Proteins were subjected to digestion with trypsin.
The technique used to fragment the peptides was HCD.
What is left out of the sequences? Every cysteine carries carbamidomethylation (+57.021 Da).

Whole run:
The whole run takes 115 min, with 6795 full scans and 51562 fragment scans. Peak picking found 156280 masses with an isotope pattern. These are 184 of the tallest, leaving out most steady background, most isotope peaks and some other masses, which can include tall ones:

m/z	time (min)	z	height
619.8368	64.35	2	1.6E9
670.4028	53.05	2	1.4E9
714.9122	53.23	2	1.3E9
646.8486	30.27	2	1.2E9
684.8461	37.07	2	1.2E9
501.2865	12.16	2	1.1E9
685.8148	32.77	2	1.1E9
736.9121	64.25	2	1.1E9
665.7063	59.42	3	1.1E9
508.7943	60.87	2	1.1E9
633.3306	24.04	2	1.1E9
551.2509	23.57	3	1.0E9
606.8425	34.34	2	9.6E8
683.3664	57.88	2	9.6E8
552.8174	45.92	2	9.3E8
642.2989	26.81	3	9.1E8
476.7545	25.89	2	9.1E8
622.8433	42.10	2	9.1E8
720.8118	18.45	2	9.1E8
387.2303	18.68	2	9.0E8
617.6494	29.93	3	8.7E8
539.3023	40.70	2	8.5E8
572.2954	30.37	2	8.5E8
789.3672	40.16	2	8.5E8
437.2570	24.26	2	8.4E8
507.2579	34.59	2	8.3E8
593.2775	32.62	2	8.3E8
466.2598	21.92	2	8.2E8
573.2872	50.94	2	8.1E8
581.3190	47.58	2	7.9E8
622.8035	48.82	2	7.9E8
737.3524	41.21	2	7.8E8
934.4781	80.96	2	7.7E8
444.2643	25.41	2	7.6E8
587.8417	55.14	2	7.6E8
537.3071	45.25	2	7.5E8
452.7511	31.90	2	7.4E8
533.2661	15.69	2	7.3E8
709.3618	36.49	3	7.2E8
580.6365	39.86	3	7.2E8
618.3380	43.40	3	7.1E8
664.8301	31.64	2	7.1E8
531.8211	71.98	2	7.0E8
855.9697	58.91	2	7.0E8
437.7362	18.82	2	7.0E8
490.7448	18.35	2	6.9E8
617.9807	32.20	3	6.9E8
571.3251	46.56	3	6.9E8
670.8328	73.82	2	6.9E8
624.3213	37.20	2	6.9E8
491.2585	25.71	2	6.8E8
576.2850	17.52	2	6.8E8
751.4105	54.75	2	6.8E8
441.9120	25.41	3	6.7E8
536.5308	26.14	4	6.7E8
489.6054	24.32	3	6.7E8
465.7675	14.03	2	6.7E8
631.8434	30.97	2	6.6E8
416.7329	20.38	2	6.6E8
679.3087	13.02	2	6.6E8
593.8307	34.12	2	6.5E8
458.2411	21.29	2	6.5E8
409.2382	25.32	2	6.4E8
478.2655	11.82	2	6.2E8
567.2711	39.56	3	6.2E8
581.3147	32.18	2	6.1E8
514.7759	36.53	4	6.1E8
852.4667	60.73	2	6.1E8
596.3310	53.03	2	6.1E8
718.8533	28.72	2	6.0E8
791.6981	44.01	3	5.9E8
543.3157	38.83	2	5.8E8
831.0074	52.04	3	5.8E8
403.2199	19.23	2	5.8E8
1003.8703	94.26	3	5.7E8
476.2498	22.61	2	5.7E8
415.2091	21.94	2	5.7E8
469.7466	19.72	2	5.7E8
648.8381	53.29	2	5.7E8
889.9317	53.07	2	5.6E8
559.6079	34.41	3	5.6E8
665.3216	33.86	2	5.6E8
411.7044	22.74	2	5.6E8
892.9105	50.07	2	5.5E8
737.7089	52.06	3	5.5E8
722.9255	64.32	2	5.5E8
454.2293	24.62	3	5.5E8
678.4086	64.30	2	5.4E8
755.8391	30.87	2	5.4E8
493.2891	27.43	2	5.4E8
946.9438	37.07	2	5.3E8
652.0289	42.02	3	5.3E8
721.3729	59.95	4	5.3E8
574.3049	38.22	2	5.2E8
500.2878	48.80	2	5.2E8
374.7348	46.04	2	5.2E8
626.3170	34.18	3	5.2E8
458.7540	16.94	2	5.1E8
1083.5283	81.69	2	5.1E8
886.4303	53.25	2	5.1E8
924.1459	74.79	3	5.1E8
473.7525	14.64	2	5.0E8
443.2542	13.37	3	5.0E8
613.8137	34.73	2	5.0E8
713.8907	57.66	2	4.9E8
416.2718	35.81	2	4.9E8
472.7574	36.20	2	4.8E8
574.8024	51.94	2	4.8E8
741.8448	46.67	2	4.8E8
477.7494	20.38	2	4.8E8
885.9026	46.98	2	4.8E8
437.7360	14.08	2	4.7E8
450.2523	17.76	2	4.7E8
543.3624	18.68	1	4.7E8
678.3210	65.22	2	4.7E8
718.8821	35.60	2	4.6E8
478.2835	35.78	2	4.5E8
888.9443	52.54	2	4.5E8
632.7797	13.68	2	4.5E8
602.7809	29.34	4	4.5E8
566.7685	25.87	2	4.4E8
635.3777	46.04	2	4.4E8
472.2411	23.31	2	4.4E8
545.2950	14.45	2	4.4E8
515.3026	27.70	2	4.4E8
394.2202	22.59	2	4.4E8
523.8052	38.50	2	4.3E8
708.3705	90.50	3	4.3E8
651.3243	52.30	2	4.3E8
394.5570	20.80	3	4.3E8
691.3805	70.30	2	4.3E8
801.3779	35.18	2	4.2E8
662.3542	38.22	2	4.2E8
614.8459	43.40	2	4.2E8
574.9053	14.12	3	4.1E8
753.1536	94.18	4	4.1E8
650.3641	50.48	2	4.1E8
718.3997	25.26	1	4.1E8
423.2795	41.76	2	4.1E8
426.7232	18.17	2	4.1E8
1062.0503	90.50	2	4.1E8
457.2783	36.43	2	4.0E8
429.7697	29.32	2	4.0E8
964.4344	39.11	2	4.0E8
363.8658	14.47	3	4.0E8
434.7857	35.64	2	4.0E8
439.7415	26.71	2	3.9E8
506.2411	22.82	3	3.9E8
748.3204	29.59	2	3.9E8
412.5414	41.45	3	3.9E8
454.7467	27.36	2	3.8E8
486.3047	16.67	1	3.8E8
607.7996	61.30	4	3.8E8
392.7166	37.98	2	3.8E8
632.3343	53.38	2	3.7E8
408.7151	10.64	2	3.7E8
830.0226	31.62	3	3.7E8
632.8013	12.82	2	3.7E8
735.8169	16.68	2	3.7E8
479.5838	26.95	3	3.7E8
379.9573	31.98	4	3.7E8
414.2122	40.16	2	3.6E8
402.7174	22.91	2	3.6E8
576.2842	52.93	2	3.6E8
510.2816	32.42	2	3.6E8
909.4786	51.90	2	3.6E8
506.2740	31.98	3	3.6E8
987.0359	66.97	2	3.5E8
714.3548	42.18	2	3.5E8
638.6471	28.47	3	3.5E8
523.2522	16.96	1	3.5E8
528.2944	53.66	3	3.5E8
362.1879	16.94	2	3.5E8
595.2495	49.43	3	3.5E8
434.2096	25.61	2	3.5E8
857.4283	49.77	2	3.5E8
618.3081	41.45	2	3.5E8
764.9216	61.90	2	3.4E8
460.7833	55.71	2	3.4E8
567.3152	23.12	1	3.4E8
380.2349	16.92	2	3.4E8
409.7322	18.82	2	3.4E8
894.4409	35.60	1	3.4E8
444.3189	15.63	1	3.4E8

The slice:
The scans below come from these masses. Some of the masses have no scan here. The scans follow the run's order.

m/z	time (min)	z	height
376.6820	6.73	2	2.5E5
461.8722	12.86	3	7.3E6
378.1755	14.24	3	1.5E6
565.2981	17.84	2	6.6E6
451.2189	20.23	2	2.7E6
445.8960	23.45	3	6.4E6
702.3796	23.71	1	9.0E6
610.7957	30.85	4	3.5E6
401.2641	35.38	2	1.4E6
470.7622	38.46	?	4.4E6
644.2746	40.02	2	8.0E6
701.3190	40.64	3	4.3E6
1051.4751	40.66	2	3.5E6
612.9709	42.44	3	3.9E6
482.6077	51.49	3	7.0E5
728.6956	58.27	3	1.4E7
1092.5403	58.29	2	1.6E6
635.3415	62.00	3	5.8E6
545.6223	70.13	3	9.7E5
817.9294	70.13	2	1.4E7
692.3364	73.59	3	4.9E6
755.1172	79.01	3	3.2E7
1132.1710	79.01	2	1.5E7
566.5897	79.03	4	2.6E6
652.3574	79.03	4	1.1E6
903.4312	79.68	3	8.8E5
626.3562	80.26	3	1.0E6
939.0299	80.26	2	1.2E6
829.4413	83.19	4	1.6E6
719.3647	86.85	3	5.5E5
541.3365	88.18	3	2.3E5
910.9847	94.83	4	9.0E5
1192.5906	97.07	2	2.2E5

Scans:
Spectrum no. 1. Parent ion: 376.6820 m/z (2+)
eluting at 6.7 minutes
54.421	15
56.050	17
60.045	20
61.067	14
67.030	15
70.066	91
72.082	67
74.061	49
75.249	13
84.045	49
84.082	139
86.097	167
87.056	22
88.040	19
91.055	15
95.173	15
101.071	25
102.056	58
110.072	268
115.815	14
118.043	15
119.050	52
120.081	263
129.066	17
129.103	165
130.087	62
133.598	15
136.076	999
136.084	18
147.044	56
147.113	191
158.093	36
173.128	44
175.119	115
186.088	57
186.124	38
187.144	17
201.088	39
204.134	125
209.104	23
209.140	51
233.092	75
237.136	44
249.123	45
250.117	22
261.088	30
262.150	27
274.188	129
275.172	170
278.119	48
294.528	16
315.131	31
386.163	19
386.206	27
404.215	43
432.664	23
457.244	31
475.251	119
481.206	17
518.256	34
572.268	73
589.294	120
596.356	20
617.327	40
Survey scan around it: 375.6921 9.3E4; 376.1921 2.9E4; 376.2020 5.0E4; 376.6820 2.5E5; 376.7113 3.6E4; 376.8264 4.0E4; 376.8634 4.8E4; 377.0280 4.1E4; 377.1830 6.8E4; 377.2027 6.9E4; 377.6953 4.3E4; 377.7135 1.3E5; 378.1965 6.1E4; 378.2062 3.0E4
Ion assignments: y1 = 147.113; y2 = 204.134; y3 = 275.172; y4 = 404.215; y5 = 475.251; y6 = 589.294; y1-H2O = 129.103; y1-NH3 = 130.087; y2-H2O = 186.124; y4-H2O = 386.206; y5-H2O = 457.244; y6-NH3 = 572.268; b2-NH3 = 261.088; a2 = 250.117; int. AG-CO = 101.071; int. AG = 129.066; int. NA-CO = 158.093; int. NA = 186.088; int. AE = 201.088; int. NAE = 315.131; E-H2O immonium = 84.045; K-NH3 immonium = 84.082; N immonium = 87.056; E immonium = 102.056; Y immonium = 136.076
Assignment: YNAEAGK - 99%

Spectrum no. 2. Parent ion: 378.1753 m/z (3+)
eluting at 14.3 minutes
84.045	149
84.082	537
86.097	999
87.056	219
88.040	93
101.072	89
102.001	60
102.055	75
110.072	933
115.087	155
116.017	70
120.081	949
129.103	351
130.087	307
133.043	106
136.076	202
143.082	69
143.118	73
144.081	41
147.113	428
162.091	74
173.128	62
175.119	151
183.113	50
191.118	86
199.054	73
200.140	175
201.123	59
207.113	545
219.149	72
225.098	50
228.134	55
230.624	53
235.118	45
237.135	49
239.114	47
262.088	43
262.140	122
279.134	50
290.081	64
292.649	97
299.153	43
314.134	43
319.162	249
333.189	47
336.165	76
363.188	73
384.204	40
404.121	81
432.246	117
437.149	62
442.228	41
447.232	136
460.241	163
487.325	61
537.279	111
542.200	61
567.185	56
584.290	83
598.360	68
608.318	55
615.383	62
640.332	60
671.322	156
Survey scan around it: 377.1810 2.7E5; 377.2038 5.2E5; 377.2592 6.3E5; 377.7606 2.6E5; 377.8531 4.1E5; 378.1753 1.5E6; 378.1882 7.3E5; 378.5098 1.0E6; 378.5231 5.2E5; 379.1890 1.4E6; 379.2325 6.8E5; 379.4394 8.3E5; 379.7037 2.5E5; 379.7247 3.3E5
Ion assignments: y1 = 147.113; y2 = 262.140; y3 = 363.188; y4 = 460.241; y4++ = 230.624; y5++ = 299.153; b2 = 290.081; b3 = 437.149; y1-H2O = 129.103; y1-NH3 = 130.087; y4-H2O = 442.228; a1 = 133.043; a2 = 262.088; int. PTD = 314.134; int. HPT = 336.165; int. FVH = 384.204; E-H2O immonium = 84.045; K-NH3 immonium = 84.082; D immonium = 88.040; E immonium = 102.055; H immonium = 110.072; F immonium = 120.081
Assignment: CEFVHPTDK - 99%

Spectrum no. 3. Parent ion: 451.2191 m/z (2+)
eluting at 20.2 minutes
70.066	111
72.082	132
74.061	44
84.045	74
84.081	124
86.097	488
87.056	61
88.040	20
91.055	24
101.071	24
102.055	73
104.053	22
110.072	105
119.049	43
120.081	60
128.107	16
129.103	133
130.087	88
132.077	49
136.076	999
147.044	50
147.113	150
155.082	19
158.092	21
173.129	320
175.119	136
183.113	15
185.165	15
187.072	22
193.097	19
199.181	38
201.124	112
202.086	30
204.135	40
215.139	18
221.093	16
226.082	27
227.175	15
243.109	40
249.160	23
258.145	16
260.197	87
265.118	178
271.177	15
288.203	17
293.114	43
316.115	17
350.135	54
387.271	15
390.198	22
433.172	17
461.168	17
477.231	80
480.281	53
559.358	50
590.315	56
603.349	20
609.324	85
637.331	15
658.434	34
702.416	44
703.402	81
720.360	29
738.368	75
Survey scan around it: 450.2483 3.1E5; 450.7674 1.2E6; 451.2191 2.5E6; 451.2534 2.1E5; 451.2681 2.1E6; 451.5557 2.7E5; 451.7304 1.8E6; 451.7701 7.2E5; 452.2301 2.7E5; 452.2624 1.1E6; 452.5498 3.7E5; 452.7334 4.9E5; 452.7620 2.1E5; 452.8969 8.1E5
Ion assignments: y1 = 147.113; y2 = 260.197; y4 = 480.281; y5 = 609.324; y6 = 738.368; b2 = 293.114; y1-H2O = 129.103; y1-NH3 = 130.087; y6-H2O = 720.360; b4-H2O = 461.168; a2 = 265.118; int. EG = 187.072; int. GY-CO = 193.097; int. GY = 221.093; int. EEG = 316.115; int. EGY = 350.135; E-H2O immonium = 84.045; K-NH3 immonium = 84.081; L/I immonium = 86.097; E immonium = 102.055; Y immonium = 136.076
Assignment: YEEGYLK - 99%

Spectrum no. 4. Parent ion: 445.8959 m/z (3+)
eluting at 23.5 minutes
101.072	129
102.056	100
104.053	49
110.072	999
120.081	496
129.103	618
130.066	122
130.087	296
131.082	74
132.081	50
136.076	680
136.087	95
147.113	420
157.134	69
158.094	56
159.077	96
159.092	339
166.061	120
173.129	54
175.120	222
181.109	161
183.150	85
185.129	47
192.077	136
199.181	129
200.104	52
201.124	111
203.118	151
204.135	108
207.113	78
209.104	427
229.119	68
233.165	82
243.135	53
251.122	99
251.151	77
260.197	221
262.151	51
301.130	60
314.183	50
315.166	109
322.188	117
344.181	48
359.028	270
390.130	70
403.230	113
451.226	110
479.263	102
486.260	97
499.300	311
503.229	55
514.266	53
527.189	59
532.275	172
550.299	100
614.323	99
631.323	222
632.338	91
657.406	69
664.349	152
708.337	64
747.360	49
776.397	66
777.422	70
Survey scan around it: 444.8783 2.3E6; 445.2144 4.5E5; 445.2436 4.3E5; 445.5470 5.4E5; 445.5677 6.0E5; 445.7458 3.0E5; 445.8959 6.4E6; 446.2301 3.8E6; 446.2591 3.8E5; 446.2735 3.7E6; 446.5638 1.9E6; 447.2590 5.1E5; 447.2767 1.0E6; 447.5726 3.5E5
Ion assignments: y1 = 147.113; y2 = 260.197; y4 = 486.260; b2 = 209.104; b3 = 322.188; b4 = 451.226; b5 = 550.299; b6++ = 344.181; y1-H2O = 129.103; y1-NH3 = 130.087; a2 = 181.109; int. YQ(-nh3)D = 390.130; int. HLEV = 479.263; int. HYQ(-nh3)D = 527.189; E immonium = 102.056; H immonium = 110.072; Y immonium = 136.076
Assignment: AHLEVHYQ(-nh3)DLK - 70% / something unlisted - 30%

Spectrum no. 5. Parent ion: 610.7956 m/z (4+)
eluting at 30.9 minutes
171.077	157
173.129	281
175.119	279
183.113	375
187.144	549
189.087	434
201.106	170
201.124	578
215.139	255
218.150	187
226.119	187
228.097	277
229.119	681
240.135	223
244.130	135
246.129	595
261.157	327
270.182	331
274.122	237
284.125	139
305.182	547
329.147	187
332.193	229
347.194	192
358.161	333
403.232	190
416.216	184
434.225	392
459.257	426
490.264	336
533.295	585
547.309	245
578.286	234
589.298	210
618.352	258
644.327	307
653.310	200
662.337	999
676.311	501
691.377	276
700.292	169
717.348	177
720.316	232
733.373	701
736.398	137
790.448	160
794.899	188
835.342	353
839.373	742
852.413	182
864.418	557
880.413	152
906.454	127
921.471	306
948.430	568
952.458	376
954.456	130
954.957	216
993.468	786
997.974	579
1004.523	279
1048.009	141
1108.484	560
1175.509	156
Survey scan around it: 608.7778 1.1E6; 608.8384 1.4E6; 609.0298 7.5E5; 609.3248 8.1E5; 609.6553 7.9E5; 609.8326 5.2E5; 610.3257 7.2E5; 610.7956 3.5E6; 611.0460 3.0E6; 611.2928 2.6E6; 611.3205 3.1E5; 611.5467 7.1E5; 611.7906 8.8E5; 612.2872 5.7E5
Ion assignments: y2 = 218.150; y3 = 347.194; y4 = 434.225; y5 = 533.295; y8 = 864.418; y13++ = 733.373; b17++ = 954.456; y2-NH3 = 201.124; y4-H2O = 416.216; y11-H2O++ = 589.298; b16-NH3++ = 880.413; a2 = 183.113; int. PAD = 284.125; b17++ isotope = 954.957
Assignment: LN(-nh3)WPADHASNRAFIEAMVSEAK - 25% / LNWPADHASN(-nh3)RAFIEAMVSEAK - 10% / something unlisted - 65%

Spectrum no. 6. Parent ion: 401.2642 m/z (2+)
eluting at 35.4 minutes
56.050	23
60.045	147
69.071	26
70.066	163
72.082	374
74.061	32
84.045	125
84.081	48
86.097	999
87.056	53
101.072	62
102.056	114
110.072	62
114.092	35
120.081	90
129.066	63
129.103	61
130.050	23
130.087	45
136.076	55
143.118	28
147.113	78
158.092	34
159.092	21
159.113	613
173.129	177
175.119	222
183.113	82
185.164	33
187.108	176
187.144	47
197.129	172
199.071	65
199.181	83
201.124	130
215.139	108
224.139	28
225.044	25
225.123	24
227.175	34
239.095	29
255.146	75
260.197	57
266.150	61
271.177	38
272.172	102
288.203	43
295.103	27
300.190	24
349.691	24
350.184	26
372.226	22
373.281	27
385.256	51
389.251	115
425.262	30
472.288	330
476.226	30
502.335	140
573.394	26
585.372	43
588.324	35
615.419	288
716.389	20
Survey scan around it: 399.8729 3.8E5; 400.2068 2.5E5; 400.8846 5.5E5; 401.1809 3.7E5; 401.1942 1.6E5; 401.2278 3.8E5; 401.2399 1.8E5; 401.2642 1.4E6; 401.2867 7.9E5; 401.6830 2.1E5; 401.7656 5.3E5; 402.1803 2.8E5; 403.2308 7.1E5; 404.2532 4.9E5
Ion assignments: y1 = 175.119; y2 = 288.203; y3 = 389.251; y4 = 502.335; y5 = 615.419; b2 = 187.108; b3 = 300.190; y1-NH3 = 158.092; y2-NH3 = 271.177; y3-NH3 = 372.226; a1 = 60.045; a2 = 159.113; int. LT-CO = 187.144; int. LT-H2O = 197.129; int. LL-CO = 199.181; int. LT = 215.139; int. LL = 227.175; V immonium = 72.082; T immonium = 74.061; L/I immonium = 86.097
Assignment: SVLLTIR - 95%

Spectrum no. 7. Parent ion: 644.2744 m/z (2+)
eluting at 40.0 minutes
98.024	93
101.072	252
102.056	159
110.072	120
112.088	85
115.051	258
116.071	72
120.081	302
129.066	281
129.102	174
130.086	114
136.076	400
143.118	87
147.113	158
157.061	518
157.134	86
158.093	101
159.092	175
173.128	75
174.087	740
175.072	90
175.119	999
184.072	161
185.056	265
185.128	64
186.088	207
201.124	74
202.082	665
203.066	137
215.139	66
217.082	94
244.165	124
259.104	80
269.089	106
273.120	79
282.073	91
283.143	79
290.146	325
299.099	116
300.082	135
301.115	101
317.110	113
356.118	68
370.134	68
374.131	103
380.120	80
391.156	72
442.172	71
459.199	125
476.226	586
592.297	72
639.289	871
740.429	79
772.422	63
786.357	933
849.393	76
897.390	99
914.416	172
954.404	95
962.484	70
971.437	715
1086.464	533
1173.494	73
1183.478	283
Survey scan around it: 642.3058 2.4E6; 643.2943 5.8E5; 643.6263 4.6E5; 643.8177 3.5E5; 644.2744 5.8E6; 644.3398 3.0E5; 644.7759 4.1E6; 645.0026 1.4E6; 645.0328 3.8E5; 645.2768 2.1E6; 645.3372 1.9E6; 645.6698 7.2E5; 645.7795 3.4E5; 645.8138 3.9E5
Ion assignments: y1 = 175.119; y2 = 290.146; y3 = 476.226; y4 = 639.289; y5 = 786.357; y6 = 914.416; y7 = 971.437; y8 = 1086.464; y9 = 1173.494; b2 = 202.082; b3 = 317.110; b4 = 374.131; y1-NH3 = 158.093; y2-NH3 = 273.120; y3-NH3 = 459.199; y6-NH3 = 897.390; y7-NH3 = 954.404; b2-H2O = 184.072; b2-NH3 = 185.056; b3-H2O = 299.099; b3-NH3 = 300.082; b4-H2O = 356.118; a2 = 174.087; int. SD-CO = 175.072; int. GQ = 186.088; int. SD = 203.066; int. DGQ = 301.115; Q immonium = 101.072; R-NH3 immonium = 112.088; F immonium = 120.081; Y immonium = 136.076; W immonium = 159.092
Assignment: NSDGQFYWDR - 99%
Probably mixed in: KSEITVNAQLEQSTEQK, 3+, precursor 645.00. Ions: y1 = 147.113; y5 = 592.297; b7 = 772.422; y7 = 849.393; y8 = 962.484

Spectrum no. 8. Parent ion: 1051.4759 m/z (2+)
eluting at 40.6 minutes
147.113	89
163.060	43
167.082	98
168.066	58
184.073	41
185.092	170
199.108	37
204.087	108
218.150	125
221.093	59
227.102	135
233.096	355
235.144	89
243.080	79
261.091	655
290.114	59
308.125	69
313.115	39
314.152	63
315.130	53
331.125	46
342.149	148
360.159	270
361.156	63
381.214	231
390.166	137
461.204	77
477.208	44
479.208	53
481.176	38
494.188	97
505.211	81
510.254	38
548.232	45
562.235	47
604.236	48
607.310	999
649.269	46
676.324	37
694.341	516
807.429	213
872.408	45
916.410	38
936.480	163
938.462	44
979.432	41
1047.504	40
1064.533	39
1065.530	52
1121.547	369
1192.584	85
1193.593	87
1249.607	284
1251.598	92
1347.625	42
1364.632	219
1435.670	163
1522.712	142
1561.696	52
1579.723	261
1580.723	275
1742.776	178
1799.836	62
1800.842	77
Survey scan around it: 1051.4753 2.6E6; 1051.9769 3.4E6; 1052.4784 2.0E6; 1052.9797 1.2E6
Ion assignments: y1 = 147.113; y2 = 218.150; y3 = 381.214; y4 = 510.254; y5 = 607.310; y6 = 694.341; y7 = 807.429; y9 = 1064.533; y10 = 1121.547; y11 = 1192.584; y12 = 1249.607; y13 = 1364.632; y14 = 1435.670; y15 = 1522.712; y16 = 1579.723; y17 = 1742.776; b2 = 261.091; b3 = 360.159; y6-H2O = 676.324; y9-NH3 = 1047.504; b2-H2O = 243.080; b3-H2O = 342.149; b4-H2O = 505.211; b5-H2O = 562.235; b6-H2O = 649.269; a2 = 233.096; int. SP-H2O = 167.082; int. SP = 185.092; int. PE-CO = 199.108; int. YG = 221.093; int. PE = 227.102; int. YGS-H2O = 290.114; int. YGS = 308.125; int. GQE = 315.130; int. GSAD = 331.125; int. PEY = 390.166; int. PEYA = 461.204; y9 isotope = 1065.530; y11 isotope = 1193.593; y16 isotope = 1580.723
Assignment: EMVYGSADGAGQELSPEYAK - 99%

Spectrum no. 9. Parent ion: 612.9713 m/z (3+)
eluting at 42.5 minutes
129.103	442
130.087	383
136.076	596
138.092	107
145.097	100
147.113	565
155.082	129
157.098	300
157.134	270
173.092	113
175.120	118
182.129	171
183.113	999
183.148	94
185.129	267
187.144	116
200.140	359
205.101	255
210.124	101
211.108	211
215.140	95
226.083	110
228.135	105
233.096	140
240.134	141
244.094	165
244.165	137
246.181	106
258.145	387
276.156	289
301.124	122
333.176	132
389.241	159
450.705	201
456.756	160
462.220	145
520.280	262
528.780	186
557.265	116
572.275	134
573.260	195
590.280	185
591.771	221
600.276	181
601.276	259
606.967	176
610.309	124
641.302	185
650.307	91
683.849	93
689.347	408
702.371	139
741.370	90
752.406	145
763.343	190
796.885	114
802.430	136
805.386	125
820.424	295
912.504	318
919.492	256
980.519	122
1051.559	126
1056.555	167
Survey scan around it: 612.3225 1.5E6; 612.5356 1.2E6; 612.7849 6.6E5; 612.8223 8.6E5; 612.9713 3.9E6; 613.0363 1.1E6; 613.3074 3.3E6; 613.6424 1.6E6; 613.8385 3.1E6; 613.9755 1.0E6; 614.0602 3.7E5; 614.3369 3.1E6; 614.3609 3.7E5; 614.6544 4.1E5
Ion assignments: y1 = 147.113; y2 = 276.156; y3 = 389.241; y4 = 520.280; y7 = 820.424; y8 = 919.492; y9 = 1056.555; y9++ = 528.780; y10++ = 610.309; y11++ = 683.849; y13++ = 805.386; b2 = 228.135; y1-H2O = 129.103; y1-NH3 = 130.087; y2-H2O = 258.145; y6-NH3 = 689.347; y13-NH3++ = 796.885; b2-H2O = 210.124; b2-NH3 = 211.108; b5-H2O = 600.276; b6-H2O = 763.343; b7-H2O++ = 450.705; b9-H2O++ = 557.265; b10-NH3++ = 601.276; b11-H2O++ = 650.307; a2 = 200.140; prec-H2O+++ = 606.967; int. EN-H2O = 226.083; int. EN = 244.094; Y immonium = 136.076
Assignment: QVENFYHVNSVMIEK - 99%

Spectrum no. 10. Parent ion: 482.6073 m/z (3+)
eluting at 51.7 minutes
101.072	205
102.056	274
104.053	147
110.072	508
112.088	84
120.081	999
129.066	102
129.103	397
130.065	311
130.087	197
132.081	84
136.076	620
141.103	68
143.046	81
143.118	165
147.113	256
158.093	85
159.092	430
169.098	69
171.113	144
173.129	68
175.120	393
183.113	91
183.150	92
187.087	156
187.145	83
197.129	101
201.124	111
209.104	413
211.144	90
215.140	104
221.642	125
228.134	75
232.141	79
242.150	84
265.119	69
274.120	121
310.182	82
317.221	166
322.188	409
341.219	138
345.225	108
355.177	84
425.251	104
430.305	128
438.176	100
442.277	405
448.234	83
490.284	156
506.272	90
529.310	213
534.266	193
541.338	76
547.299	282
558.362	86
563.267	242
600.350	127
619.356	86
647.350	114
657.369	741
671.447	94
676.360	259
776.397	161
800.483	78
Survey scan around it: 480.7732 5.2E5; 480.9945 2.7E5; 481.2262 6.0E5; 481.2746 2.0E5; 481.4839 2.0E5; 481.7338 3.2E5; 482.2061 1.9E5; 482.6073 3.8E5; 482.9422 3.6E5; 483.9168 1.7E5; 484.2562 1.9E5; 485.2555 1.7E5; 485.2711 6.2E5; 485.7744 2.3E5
Ion assignments: y1 = 175.120; y2 = 232.141; y3 = 345.225; y4 = 442.277; y4++ = 221.642; y5 = 529.310; y6 = 600.350; y7 = 657.369; y12++ = 619.356; b2 = 209.104; b3 = 322.188; b5 = 490.284; b6 = 676.360; y1-NH3 = 158.093; y4-NH3 = 425.251; int. LGA = 242.150; int. PAW = 355.177; H immonium = 110.072; R-NH3 immonium = 112.088; W immonium = 159.092
Assignment: AHIPAWLGASPLGR - 99%

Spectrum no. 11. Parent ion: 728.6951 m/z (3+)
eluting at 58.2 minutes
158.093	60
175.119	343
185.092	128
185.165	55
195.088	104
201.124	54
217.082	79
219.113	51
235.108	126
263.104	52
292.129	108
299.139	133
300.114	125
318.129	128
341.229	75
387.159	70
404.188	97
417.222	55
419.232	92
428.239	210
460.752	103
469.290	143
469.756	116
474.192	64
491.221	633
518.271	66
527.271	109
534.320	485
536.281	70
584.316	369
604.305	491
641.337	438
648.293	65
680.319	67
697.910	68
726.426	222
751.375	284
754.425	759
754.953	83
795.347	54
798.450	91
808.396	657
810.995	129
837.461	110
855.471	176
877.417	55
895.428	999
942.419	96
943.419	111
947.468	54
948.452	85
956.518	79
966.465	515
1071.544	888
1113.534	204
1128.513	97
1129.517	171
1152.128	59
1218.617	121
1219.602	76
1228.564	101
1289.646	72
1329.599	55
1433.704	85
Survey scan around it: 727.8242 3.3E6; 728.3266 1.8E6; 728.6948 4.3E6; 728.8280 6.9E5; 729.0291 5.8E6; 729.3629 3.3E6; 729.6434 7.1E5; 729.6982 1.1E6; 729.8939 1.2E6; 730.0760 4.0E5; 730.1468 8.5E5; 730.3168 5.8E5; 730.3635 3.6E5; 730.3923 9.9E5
Ion assignments: y1 = 175.119; y3 = 404.188; y4 = 491.221; y5 = 604.305; y6 = 751.375; y7 = 808.396; y8 = 895.428; y9 = 966.465; y10 = 1113.534; y11 = 1228.564; y12 = 1329.599; b3 = 341.229; b4 = 469.290; b5 = 584.316; b6 = 641.337; b7 = 754.425; b8 = 855.471; b8++ = 428.239; b9 = 956.518; b10 = 1071.544; b10++ = 536.281; b11 = 1218.617; b12 = 1289.646; b14 = 1433.704; y1-NH3 = 158.093; y3-NH3 = 387.159; y4-NH3 = 474.192; y8-H2O = 877.417; y9-H2O = 948.452; b8-H2O = 837.461; b8-H2O++ = 419.232; b9-H2O++ = 469.756; b10-H2O++ = 527.271; a7 = 726.426; int. IS = 201.124; int. TD = 217.082; int. FA = 219.113; int. DF-CO = 235.108; int. DF = 263.104; int. SGF = 292.129; int. TTD = 318.129
Assignment: RALQDGLTTDFASGFISNDR - 99%

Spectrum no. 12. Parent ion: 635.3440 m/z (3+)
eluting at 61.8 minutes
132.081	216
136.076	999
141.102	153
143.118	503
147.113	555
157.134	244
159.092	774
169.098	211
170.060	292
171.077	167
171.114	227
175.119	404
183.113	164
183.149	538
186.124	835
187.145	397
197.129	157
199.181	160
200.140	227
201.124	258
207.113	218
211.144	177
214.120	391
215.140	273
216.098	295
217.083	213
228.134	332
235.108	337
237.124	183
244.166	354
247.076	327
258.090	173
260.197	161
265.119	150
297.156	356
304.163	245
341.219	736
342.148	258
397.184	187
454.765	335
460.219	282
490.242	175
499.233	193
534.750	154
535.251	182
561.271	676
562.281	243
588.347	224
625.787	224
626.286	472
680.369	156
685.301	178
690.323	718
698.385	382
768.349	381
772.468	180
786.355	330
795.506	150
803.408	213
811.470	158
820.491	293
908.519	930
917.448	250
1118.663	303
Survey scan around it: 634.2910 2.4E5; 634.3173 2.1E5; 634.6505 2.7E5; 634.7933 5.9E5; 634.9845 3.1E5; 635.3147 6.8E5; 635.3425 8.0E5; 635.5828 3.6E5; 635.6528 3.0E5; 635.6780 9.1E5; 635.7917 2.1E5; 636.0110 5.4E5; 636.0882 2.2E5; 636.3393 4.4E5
Ion assignments: y1 = 147.113; y6 = 698.385; y7 = 811.470; y8 = 908.519; y8++ = 454.765; y10 = 1118.663; b4 = 499.233; b5 = 685.301; b6 = 786.355; y6-H2O = 680.369; b6-H2O = 768.349; W immonium = 159.092
Assignment: WPTNWTPIPIHTLAEK - 90%

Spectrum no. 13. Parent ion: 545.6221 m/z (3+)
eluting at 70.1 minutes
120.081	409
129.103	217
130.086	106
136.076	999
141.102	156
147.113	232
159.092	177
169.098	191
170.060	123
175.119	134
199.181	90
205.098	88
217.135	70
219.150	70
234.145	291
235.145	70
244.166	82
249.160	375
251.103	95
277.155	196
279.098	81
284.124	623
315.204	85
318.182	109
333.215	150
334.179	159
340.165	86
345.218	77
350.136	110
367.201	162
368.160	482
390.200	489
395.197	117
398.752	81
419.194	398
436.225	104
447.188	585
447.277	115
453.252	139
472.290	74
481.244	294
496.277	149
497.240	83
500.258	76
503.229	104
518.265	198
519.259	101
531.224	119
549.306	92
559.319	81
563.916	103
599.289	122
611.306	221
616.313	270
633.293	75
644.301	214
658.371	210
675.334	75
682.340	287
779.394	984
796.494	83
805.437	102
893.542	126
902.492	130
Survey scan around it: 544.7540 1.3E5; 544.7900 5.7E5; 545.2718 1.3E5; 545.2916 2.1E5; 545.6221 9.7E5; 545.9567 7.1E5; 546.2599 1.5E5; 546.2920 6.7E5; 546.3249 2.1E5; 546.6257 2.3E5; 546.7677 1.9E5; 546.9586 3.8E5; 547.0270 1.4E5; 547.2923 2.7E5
Ion assignments: y1 = 147.113; y2 = 234.145; y3 = 333.215; y4 = 496.277; y5 = 611.306; y6 = 682.340; y7 = 779.394; y7++ = 390.200; b2 = 277.155; b4 = 481.244; b5 = 644.301; y1-H2O = 129.103; y1-NH3 = 130.086; y3-H2O = 315.204; a2 = 249.160; a4 = 453.252; a5 = 616.313; int. PA-CO = 141.102; int. PA = 169.098; int. FG = 205.098; int. DY-CO = 251.103; int. DY = 279.098; int. PAD = 284.124; int. IFG = 318.182; int. GYL = 334.179; int. ADY = 350.136; int. FGY = 368.160; int. PADY = 447.188; int. PADYVS = 633.293; F immonium = 120.081; Y immonium = 136.076
Assignment: YIFGYLVPADYVSK - 99%

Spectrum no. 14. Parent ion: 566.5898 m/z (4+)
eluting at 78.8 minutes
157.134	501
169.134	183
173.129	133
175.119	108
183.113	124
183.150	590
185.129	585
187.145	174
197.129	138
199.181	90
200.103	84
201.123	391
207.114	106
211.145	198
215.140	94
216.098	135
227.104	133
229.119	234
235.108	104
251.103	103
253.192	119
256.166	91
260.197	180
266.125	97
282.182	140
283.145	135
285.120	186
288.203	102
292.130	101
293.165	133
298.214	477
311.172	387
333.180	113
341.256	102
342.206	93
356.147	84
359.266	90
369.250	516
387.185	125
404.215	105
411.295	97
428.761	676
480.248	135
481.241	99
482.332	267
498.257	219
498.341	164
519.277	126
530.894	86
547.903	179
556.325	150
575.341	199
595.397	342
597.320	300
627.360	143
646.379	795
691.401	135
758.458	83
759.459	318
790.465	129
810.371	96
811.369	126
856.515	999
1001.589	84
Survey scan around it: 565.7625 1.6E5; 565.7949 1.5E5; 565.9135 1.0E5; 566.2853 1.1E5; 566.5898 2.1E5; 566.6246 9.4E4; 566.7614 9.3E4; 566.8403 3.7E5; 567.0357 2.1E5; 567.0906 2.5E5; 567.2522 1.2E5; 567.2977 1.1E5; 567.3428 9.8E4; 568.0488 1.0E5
Ion assignments: y2 = 260.197; y3 = 359.266; y5 = 575.341; y6 = 646.379; y7 = 759.459; y8 = 856.515; y8++ = 428.761; b2 = 185.129; b3 = 298.214; b4 = 369.250; b5 = 482.332; y3-H2O = 341.256; a2 = 157.134; int. PV-CO = 169.134; int. TV-CO = 173.129; int. TV-H2O = 183.113; int. PI-CO = 183.150; int. IT-CO = 187.145; int. PV = 197.129; int. TV = 201.123; int. PI = 211.145; int. IT = 215.140; int. TN = 216.098; int. EV = 229.119; int. PIA = 282.182; int. NPV = 311.172; int. EVL = 342.206; int. LIAI = 411.295; int. PIASE = 498.257
Assignment: ALIAIITNPVNSTVPIASEVLK - 90%

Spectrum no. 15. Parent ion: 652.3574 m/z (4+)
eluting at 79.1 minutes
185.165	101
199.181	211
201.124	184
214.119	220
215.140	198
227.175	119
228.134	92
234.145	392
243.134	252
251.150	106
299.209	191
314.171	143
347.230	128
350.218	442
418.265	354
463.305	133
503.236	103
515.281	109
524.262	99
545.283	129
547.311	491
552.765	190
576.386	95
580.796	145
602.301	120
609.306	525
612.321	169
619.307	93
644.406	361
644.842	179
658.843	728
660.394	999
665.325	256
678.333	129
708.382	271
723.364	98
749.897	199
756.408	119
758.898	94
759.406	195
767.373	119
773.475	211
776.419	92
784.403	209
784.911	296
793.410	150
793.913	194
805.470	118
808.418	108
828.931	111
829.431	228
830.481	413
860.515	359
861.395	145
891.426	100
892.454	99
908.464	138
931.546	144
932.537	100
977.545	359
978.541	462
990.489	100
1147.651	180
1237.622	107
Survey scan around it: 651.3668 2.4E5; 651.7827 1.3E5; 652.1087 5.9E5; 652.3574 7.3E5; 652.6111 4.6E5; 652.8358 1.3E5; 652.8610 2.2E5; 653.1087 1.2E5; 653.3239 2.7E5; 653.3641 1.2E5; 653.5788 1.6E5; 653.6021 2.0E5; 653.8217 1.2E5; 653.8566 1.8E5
Ion assignments: y2 = 234.145; y3 = 347.230; y4 = 418.265; y5 = 547.311; y6 = 660.394; y7 = 773.475; y8 = 860.515; y9 = 931.546; b3 = 350.218; b4 = 463.305; b5 = 576.386; b7 = 805.470; b9++ = 515.281; b10++ = 580.796; b11++ = 609.306; b12++ = 658.843; b13++ = 708.382; b14++ = 758.898; y4-NH3++ = 201.124; y18-NH3++ = 892.454; b14-H2O++ = 749.897; b15-H2O++ = 793.410; b15-NH3++ = 793.913; b16-H2O++ = 828.931; b16-NH3++ = 829.431; b18-NH3++ = 908.464; a2 = 185.165; int. LL-CO = 199.181; int. IE-CO = 215.140; int. LL = 227.175; int. LN = 228.134; int. IE = 243.134; int. HL = 251.150; int. IEA = 314.171; b14++ isotope = 759.406
Assignment: IVHLLNDSHMGVVTSAASLIEALSK with an M+1 precursor - 99%

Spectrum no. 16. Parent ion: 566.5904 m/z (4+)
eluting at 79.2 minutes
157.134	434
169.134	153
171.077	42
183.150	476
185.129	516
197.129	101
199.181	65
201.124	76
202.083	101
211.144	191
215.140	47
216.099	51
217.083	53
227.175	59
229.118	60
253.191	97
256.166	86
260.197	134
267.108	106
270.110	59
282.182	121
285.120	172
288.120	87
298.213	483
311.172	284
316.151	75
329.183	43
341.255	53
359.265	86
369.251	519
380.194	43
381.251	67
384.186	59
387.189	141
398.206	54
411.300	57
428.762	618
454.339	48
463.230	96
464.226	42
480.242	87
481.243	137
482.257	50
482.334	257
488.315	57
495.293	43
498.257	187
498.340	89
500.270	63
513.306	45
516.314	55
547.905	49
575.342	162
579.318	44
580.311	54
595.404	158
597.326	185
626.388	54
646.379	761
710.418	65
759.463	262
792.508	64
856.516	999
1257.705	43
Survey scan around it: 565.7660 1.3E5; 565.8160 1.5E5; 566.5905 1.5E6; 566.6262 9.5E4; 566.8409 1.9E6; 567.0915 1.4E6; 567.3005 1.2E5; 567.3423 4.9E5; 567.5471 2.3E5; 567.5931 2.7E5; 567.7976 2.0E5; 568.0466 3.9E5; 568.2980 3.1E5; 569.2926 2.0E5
Same precursor as scan 14 and at about the same time. The peaks in common include that scan's b5, y2, y3, y5, y6, y7, y8 and y8++.
Ion assignments: y2 = 260.197; y3 = 359.265; y5 = 575.342; y6 = 646.379; y7 = 759.463; y8 = 856.516; y8++ = 428.762; y12 = 1257.705; b2 = 185.129; b3 = 298.213; b4 = 369.251; b5 = 482.334; y3-H2O = 341.255; a2 = 157.134; a5 = 454.339; int. PV-CO = 169.134; int. PI-CO = 183.150; int. PV = 197.129; int. LI-CO = 199.181; int. TV = 201.124; int. NS = 202.083; int. PI = 211.144; int. IT = 215.140; int. TN = 216.099; int. SE = 217.083; int. LI = 227.175; int. EV = 229.118; int. ASE-H2O = 270.110; int. PIA = 282.182; int. ASE = 288.120; int. NPV = 311.172; int. SEV = 316.151; int. ITN = 329.183; int. VPIA = 381.251; int. ASEV = 387.189; int. PVNS = 398.206; int. LIAI = 411.300; int. PIASE = 498.257; int. PIASEV = 597.326
Assignment: ALIAIITNPVNSTVPIASEVLK - 99%

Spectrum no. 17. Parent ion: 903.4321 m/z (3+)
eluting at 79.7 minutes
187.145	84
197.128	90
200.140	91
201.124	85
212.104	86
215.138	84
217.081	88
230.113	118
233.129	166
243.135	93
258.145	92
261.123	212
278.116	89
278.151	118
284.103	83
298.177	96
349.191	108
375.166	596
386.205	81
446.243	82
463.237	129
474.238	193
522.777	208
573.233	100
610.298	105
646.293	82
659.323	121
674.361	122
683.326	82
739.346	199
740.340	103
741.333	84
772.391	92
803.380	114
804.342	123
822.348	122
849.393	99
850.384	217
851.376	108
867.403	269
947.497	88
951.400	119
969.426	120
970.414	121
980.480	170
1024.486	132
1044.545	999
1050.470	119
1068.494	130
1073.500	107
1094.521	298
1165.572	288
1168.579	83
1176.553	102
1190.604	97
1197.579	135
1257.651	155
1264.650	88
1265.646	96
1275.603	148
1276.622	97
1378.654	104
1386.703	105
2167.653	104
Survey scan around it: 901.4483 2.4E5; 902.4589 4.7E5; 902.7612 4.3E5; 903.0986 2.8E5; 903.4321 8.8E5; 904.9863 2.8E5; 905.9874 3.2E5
Ion assignments: y2 = 278.151; y3 = 349.191; y4 = 463.237; y5 = 610.298; y6 = 739.346; y7 = 867.403; y8 = 980.480; y9 = 1094.521; y10 = 1165.572; y11 = 1264.650; y12 = 1378.654; b3 = 230.113; b8 = 822.348; b9 = 969.426; b10 = 1068.494; y2-NH3 = 261.123; y7-H2O = 849.393; y7-NH3 = 850.384; y18-NH3++ = 1073.500; b3-H2O = 212.104; b8-H2O = 804.342; b9-H2O = 951.400; b10-H2O = 1050.470; int. PYN = 375.166; int. VPYN = 474.238; y11 isotope = 1265.646
Assignment: AGTQADMFFVPYNVANIQEFNAMK with an M+2 precursor - 95%

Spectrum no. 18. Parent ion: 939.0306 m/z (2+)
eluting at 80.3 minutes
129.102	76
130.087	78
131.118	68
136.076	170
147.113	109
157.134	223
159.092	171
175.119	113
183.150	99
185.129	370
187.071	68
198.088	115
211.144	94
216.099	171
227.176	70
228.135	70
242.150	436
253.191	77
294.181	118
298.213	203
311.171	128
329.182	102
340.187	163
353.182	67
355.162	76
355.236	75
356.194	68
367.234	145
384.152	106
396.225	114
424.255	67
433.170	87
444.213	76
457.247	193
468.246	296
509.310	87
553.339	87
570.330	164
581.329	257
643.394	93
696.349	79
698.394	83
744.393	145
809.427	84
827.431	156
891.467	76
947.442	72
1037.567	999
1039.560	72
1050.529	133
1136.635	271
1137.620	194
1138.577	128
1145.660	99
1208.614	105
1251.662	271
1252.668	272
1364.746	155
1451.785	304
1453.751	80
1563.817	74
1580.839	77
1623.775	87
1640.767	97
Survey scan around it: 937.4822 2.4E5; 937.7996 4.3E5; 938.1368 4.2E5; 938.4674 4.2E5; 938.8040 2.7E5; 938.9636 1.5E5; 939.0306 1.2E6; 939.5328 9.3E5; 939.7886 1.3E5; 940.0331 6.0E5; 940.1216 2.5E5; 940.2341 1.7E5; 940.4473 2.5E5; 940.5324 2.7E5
Ion assignments: y1 = 147.113; y2 = 294.181; y3 = 457.247; y4 = 570.330; y5 = 698.394; y6 = 827.431; y8 = 1037.567; y9 = 1136.635; y10 = 1251.662; y11 = 1364.746; y12 = 1451.785; b2 = 185.129; b3 = 298.213; y1-H2O = 129.102; y1-NH3 = 130.087; y6-H2O = 809.427; a2 = 157.134; int. PI-CO = 183.150; int. QS-H2O = 198.088; int. PI = 211.144; int. QS = 216.099; int. LL = 227.176; int. LQ = 242.150; int. LQS-H2O = 311.171; int. LQS = 329.182; int. PIE = 340.187; int. LLQ = 355.236; int. PIEQ = 468.246; int. PIEQL = 581.329; int. PIEQLY = 744.393; Y immonium = 136.076; y10 isotope = 1252.668
Assignment: ALLQSLDVPIEQLYFK - 99%

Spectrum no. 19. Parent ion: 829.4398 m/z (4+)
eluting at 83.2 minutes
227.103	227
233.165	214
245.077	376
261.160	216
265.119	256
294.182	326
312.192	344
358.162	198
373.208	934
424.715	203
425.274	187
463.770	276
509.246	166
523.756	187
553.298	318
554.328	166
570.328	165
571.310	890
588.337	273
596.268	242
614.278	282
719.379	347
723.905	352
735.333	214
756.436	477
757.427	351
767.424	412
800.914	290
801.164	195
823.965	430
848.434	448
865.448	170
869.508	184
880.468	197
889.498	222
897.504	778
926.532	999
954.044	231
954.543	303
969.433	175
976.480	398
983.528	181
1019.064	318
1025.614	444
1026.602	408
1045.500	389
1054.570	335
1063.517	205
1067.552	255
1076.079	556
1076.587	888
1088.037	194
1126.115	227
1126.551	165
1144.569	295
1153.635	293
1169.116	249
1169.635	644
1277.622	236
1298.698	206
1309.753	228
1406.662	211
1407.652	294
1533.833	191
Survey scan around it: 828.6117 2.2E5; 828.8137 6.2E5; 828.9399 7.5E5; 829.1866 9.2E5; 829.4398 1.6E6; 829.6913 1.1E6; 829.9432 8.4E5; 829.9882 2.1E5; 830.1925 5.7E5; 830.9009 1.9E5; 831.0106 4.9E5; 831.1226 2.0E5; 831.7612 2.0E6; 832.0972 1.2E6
Ion assignments: y3 = 373.208; y5 = 571.310; y7 = 756.436; y8 = 869.508; y9 = 926.532; y9++ = 463.770; y10 = 1025.614; y13 = 1309.753; y14++ = 723.905; y15 = 1533.833; y15++ = 767.424; y16++ = 823.965; y17++ = 897.504; y18++ = 954.044; y20++ = 1076.079; y22++ = 1169.116; y24+++ = 865.448; b4 = 425.274; b5 = 588.337; b6 = 719.379; b7 = 848.434; b8 = 976.480; b9 = 1063.517; b11 = 1277.622; b12 = 1406.662; b19++ = 1088.037; b20++ = 1144.569; y5-H2O = 553.298; y20-NH3++ = 1067.552; b5-H2O = 570.328; b9-H2O = 1045.500; int. PE = 227.103; int. LF-CO = 233.165; int. DE = 245.077; int. LF = 261.160; int. TY = 265.119; int. PLT-H2O = 294.182; int. PLT = 312.192; int. DEL = 358.162; int. LTYM = 509.246; y18++ isotope = 954.543; y20++ isotope = 1076.587
Assignment: IPLTYMEQSVDELFLSHNGIVGLGKPTPEK with an M+2 precursor - 95%

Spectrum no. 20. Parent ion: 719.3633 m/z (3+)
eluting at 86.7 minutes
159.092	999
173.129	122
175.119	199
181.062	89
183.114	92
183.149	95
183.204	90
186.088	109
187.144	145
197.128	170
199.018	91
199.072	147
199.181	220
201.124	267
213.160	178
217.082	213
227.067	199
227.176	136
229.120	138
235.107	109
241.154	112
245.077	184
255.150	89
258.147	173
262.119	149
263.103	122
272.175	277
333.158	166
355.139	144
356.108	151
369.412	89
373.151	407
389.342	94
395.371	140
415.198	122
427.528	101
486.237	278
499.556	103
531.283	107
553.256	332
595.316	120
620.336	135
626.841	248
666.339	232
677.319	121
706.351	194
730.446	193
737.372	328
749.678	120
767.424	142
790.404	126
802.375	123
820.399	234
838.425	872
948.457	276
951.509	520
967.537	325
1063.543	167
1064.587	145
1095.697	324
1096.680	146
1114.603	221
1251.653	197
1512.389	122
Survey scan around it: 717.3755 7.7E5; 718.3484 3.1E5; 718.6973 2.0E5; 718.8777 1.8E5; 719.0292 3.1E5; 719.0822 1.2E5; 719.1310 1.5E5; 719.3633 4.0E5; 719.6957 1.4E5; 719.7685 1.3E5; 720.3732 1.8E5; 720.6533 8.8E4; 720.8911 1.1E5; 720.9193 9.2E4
Ion assignments: y1 = 175.119; y6 = 767.424; y8 = 967.537; y9 = 1114.603; y10 = 1251.653; b2 = 245.077; b2-H2O = 227.067; b3-H2O = 356.108; a2 = 217.082
Assignment: EDEVFNAVHFSLFQGLFR with an M+1 precursor - 90%

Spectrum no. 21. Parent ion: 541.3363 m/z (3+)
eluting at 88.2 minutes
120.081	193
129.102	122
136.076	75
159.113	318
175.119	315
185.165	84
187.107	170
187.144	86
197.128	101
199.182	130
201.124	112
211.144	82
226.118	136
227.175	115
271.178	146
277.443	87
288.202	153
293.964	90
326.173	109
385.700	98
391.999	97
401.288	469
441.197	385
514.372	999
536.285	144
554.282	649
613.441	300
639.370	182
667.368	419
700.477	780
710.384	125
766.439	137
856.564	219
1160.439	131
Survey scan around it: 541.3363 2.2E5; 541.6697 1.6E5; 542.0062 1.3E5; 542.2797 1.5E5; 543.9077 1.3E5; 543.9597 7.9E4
Ion assignments: y1 = 175.119; y2 = 288.202; y3 = 401.288; y4 = 514.372; y5 = 613.441; y6 = 700.477; y8 = 856.564; b2 = 211.144; b5 = 554.282; b6 = 667.368; b7 = 766.439; y2-NH3 = 271.178; a6 = 639.370; int. VS-CO = 159.113; int. VS = 187.107; int. PV = 197.128; int. LL-CO = 199.182; int. LL = 227.175; int. PVE = 326.173; int. PVED = 441.197
Assignment: IPVEDIVGVSVLLLR - 99%

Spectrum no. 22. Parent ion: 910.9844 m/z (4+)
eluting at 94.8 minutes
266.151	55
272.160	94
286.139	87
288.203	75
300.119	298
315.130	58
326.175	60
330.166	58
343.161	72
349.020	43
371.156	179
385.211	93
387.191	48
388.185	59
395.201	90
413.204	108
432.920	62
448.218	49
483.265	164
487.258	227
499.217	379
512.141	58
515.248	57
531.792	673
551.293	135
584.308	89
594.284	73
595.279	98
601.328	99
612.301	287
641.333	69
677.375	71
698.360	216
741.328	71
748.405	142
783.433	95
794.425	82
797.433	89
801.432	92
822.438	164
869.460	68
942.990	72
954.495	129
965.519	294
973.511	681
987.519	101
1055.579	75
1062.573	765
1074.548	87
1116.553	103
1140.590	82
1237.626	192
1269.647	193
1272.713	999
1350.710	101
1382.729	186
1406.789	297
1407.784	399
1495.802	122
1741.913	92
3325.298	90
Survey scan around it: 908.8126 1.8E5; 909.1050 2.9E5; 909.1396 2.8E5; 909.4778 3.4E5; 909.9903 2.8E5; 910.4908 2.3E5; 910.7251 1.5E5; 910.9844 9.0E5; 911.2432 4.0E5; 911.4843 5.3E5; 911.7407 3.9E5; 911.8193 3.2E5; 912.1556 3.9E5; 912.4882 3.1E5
Ion assignments: y3 = 395.201; y5 = 551.293; y6 = 698.360; y7 = 797.433; y9 = 965.519; y9++ = 483.265; y10 = 1062.573; y10++ = 531.792; y12 = 1272.713; b3 = 272.160; b6 = 601.328; b8 = 801.432; b9 = 987.519; b10 = 1116.553; b8-H2O = 783.433; int. PPA = 266.151; int. GVE = 286.139; int. GEQ = 315.130; int. VET = 330.166; int. PSGE = 371.156; int. PSGEQ = 499.217; int. PSGEQL = 612.301
Assignment: TLGVETSLWELGQQTLPSGEQLPLPPAVFGVYGR with an M+1 precursor - 55% / TLGVETSLWELGQQTLPSGEQ(deam)LPLPPAVFGVYGR - 30% / something unlisted - 15%

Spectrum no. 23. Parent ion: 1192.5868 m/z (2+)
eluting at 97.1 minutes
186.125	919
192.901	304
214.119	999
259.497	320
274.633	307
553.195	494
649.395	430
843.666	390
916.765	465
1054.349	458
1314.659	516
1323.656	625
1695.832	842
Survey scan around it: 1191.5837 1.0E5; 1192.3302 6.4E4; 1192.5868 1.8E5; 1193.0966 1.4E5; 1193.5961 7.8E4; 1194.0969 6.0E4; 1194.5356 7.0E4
Ion assignments: y5 = 649.395; y11 = 1323.656; y15 = 1695.832; b2 = 214.119; a2 = 186.125
Assignment: NVIQSFSEGVMEDEGLFELLK - 60% / something unlisted - 40%

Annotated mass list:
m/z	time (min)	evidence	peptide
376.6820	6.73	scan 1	YNAEAGK
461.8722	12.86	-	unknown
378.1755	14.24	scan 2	CEFVHPTDK
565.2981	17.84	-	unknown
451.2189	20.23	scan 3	YEEGYLK
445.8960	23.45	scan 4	AHLEVHYQ(-nh3)DLK (uncertain)
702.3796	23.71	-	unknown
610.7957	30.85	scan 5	LN(-nh3)WPADHASNRAFIEAMVSEAK (only a guess)
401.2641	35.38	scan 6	SVLLTIR
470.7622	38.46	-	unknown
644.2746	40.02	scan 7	NSDGQFYWDR
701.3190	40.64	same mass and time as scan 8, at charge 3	EMVYGSADGAGQELSPEYAK
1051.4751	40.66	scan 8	EMVYGSADGAGQELSPEYAK
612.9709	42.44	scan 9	QVENFYHVNSVMIEK
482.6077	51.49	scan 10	AHIPAWLGASPLGR
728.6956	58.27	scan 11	RALQDGLTTDFASGFISNDR
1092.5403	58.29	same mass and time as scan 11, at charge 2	RALQDGLTTDFASGFISNDR
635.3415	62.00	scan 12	WPTNWTPIPIHTLAEK
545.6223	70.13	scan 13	YIFGYLVPADYVSK
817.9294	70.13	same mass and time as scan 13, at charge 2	YIFGYLVPADYVSK
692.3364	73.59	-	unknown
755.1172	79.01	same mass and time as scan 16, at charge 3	ALIAIITNPVNSTVPIASEVLK
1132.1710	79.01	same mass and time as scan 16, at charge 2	ALIAIITNPVNSTVPIASEVLK
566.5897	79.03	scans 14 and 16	ALIAIITNPVNSTVPIASEVLK
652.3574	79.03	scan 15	IVHLLNDSHMGVVTSAASLIEALSK with an M+1 precursor
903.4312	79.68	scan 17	AGTQADMFFVPYNVANIQEFNAMK with an M+2 precursor
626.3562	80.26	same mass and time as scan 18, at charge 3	ALLQSLDVPIEQLYFK
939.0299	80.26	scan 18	ALLQSLDVPIEQLYFK
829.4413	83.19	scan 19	IPLTYMEQSVDELFLSHNGIVGLGKPTPEK with an M+2 precursor
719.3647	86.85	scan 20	EDEVFNAVHFSLFQGLFR with an M+1 precursor
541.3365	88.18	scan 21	IPVEDIVGVSVLLLR
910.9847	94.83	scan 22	TLGVETSLWELGQQTLPSGEQLPLPPAVFGVYGR with an M+1 precursor (uncertain)
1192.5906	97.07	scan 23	NVIQSFSEGVMEDEGLFELLK (uncertain)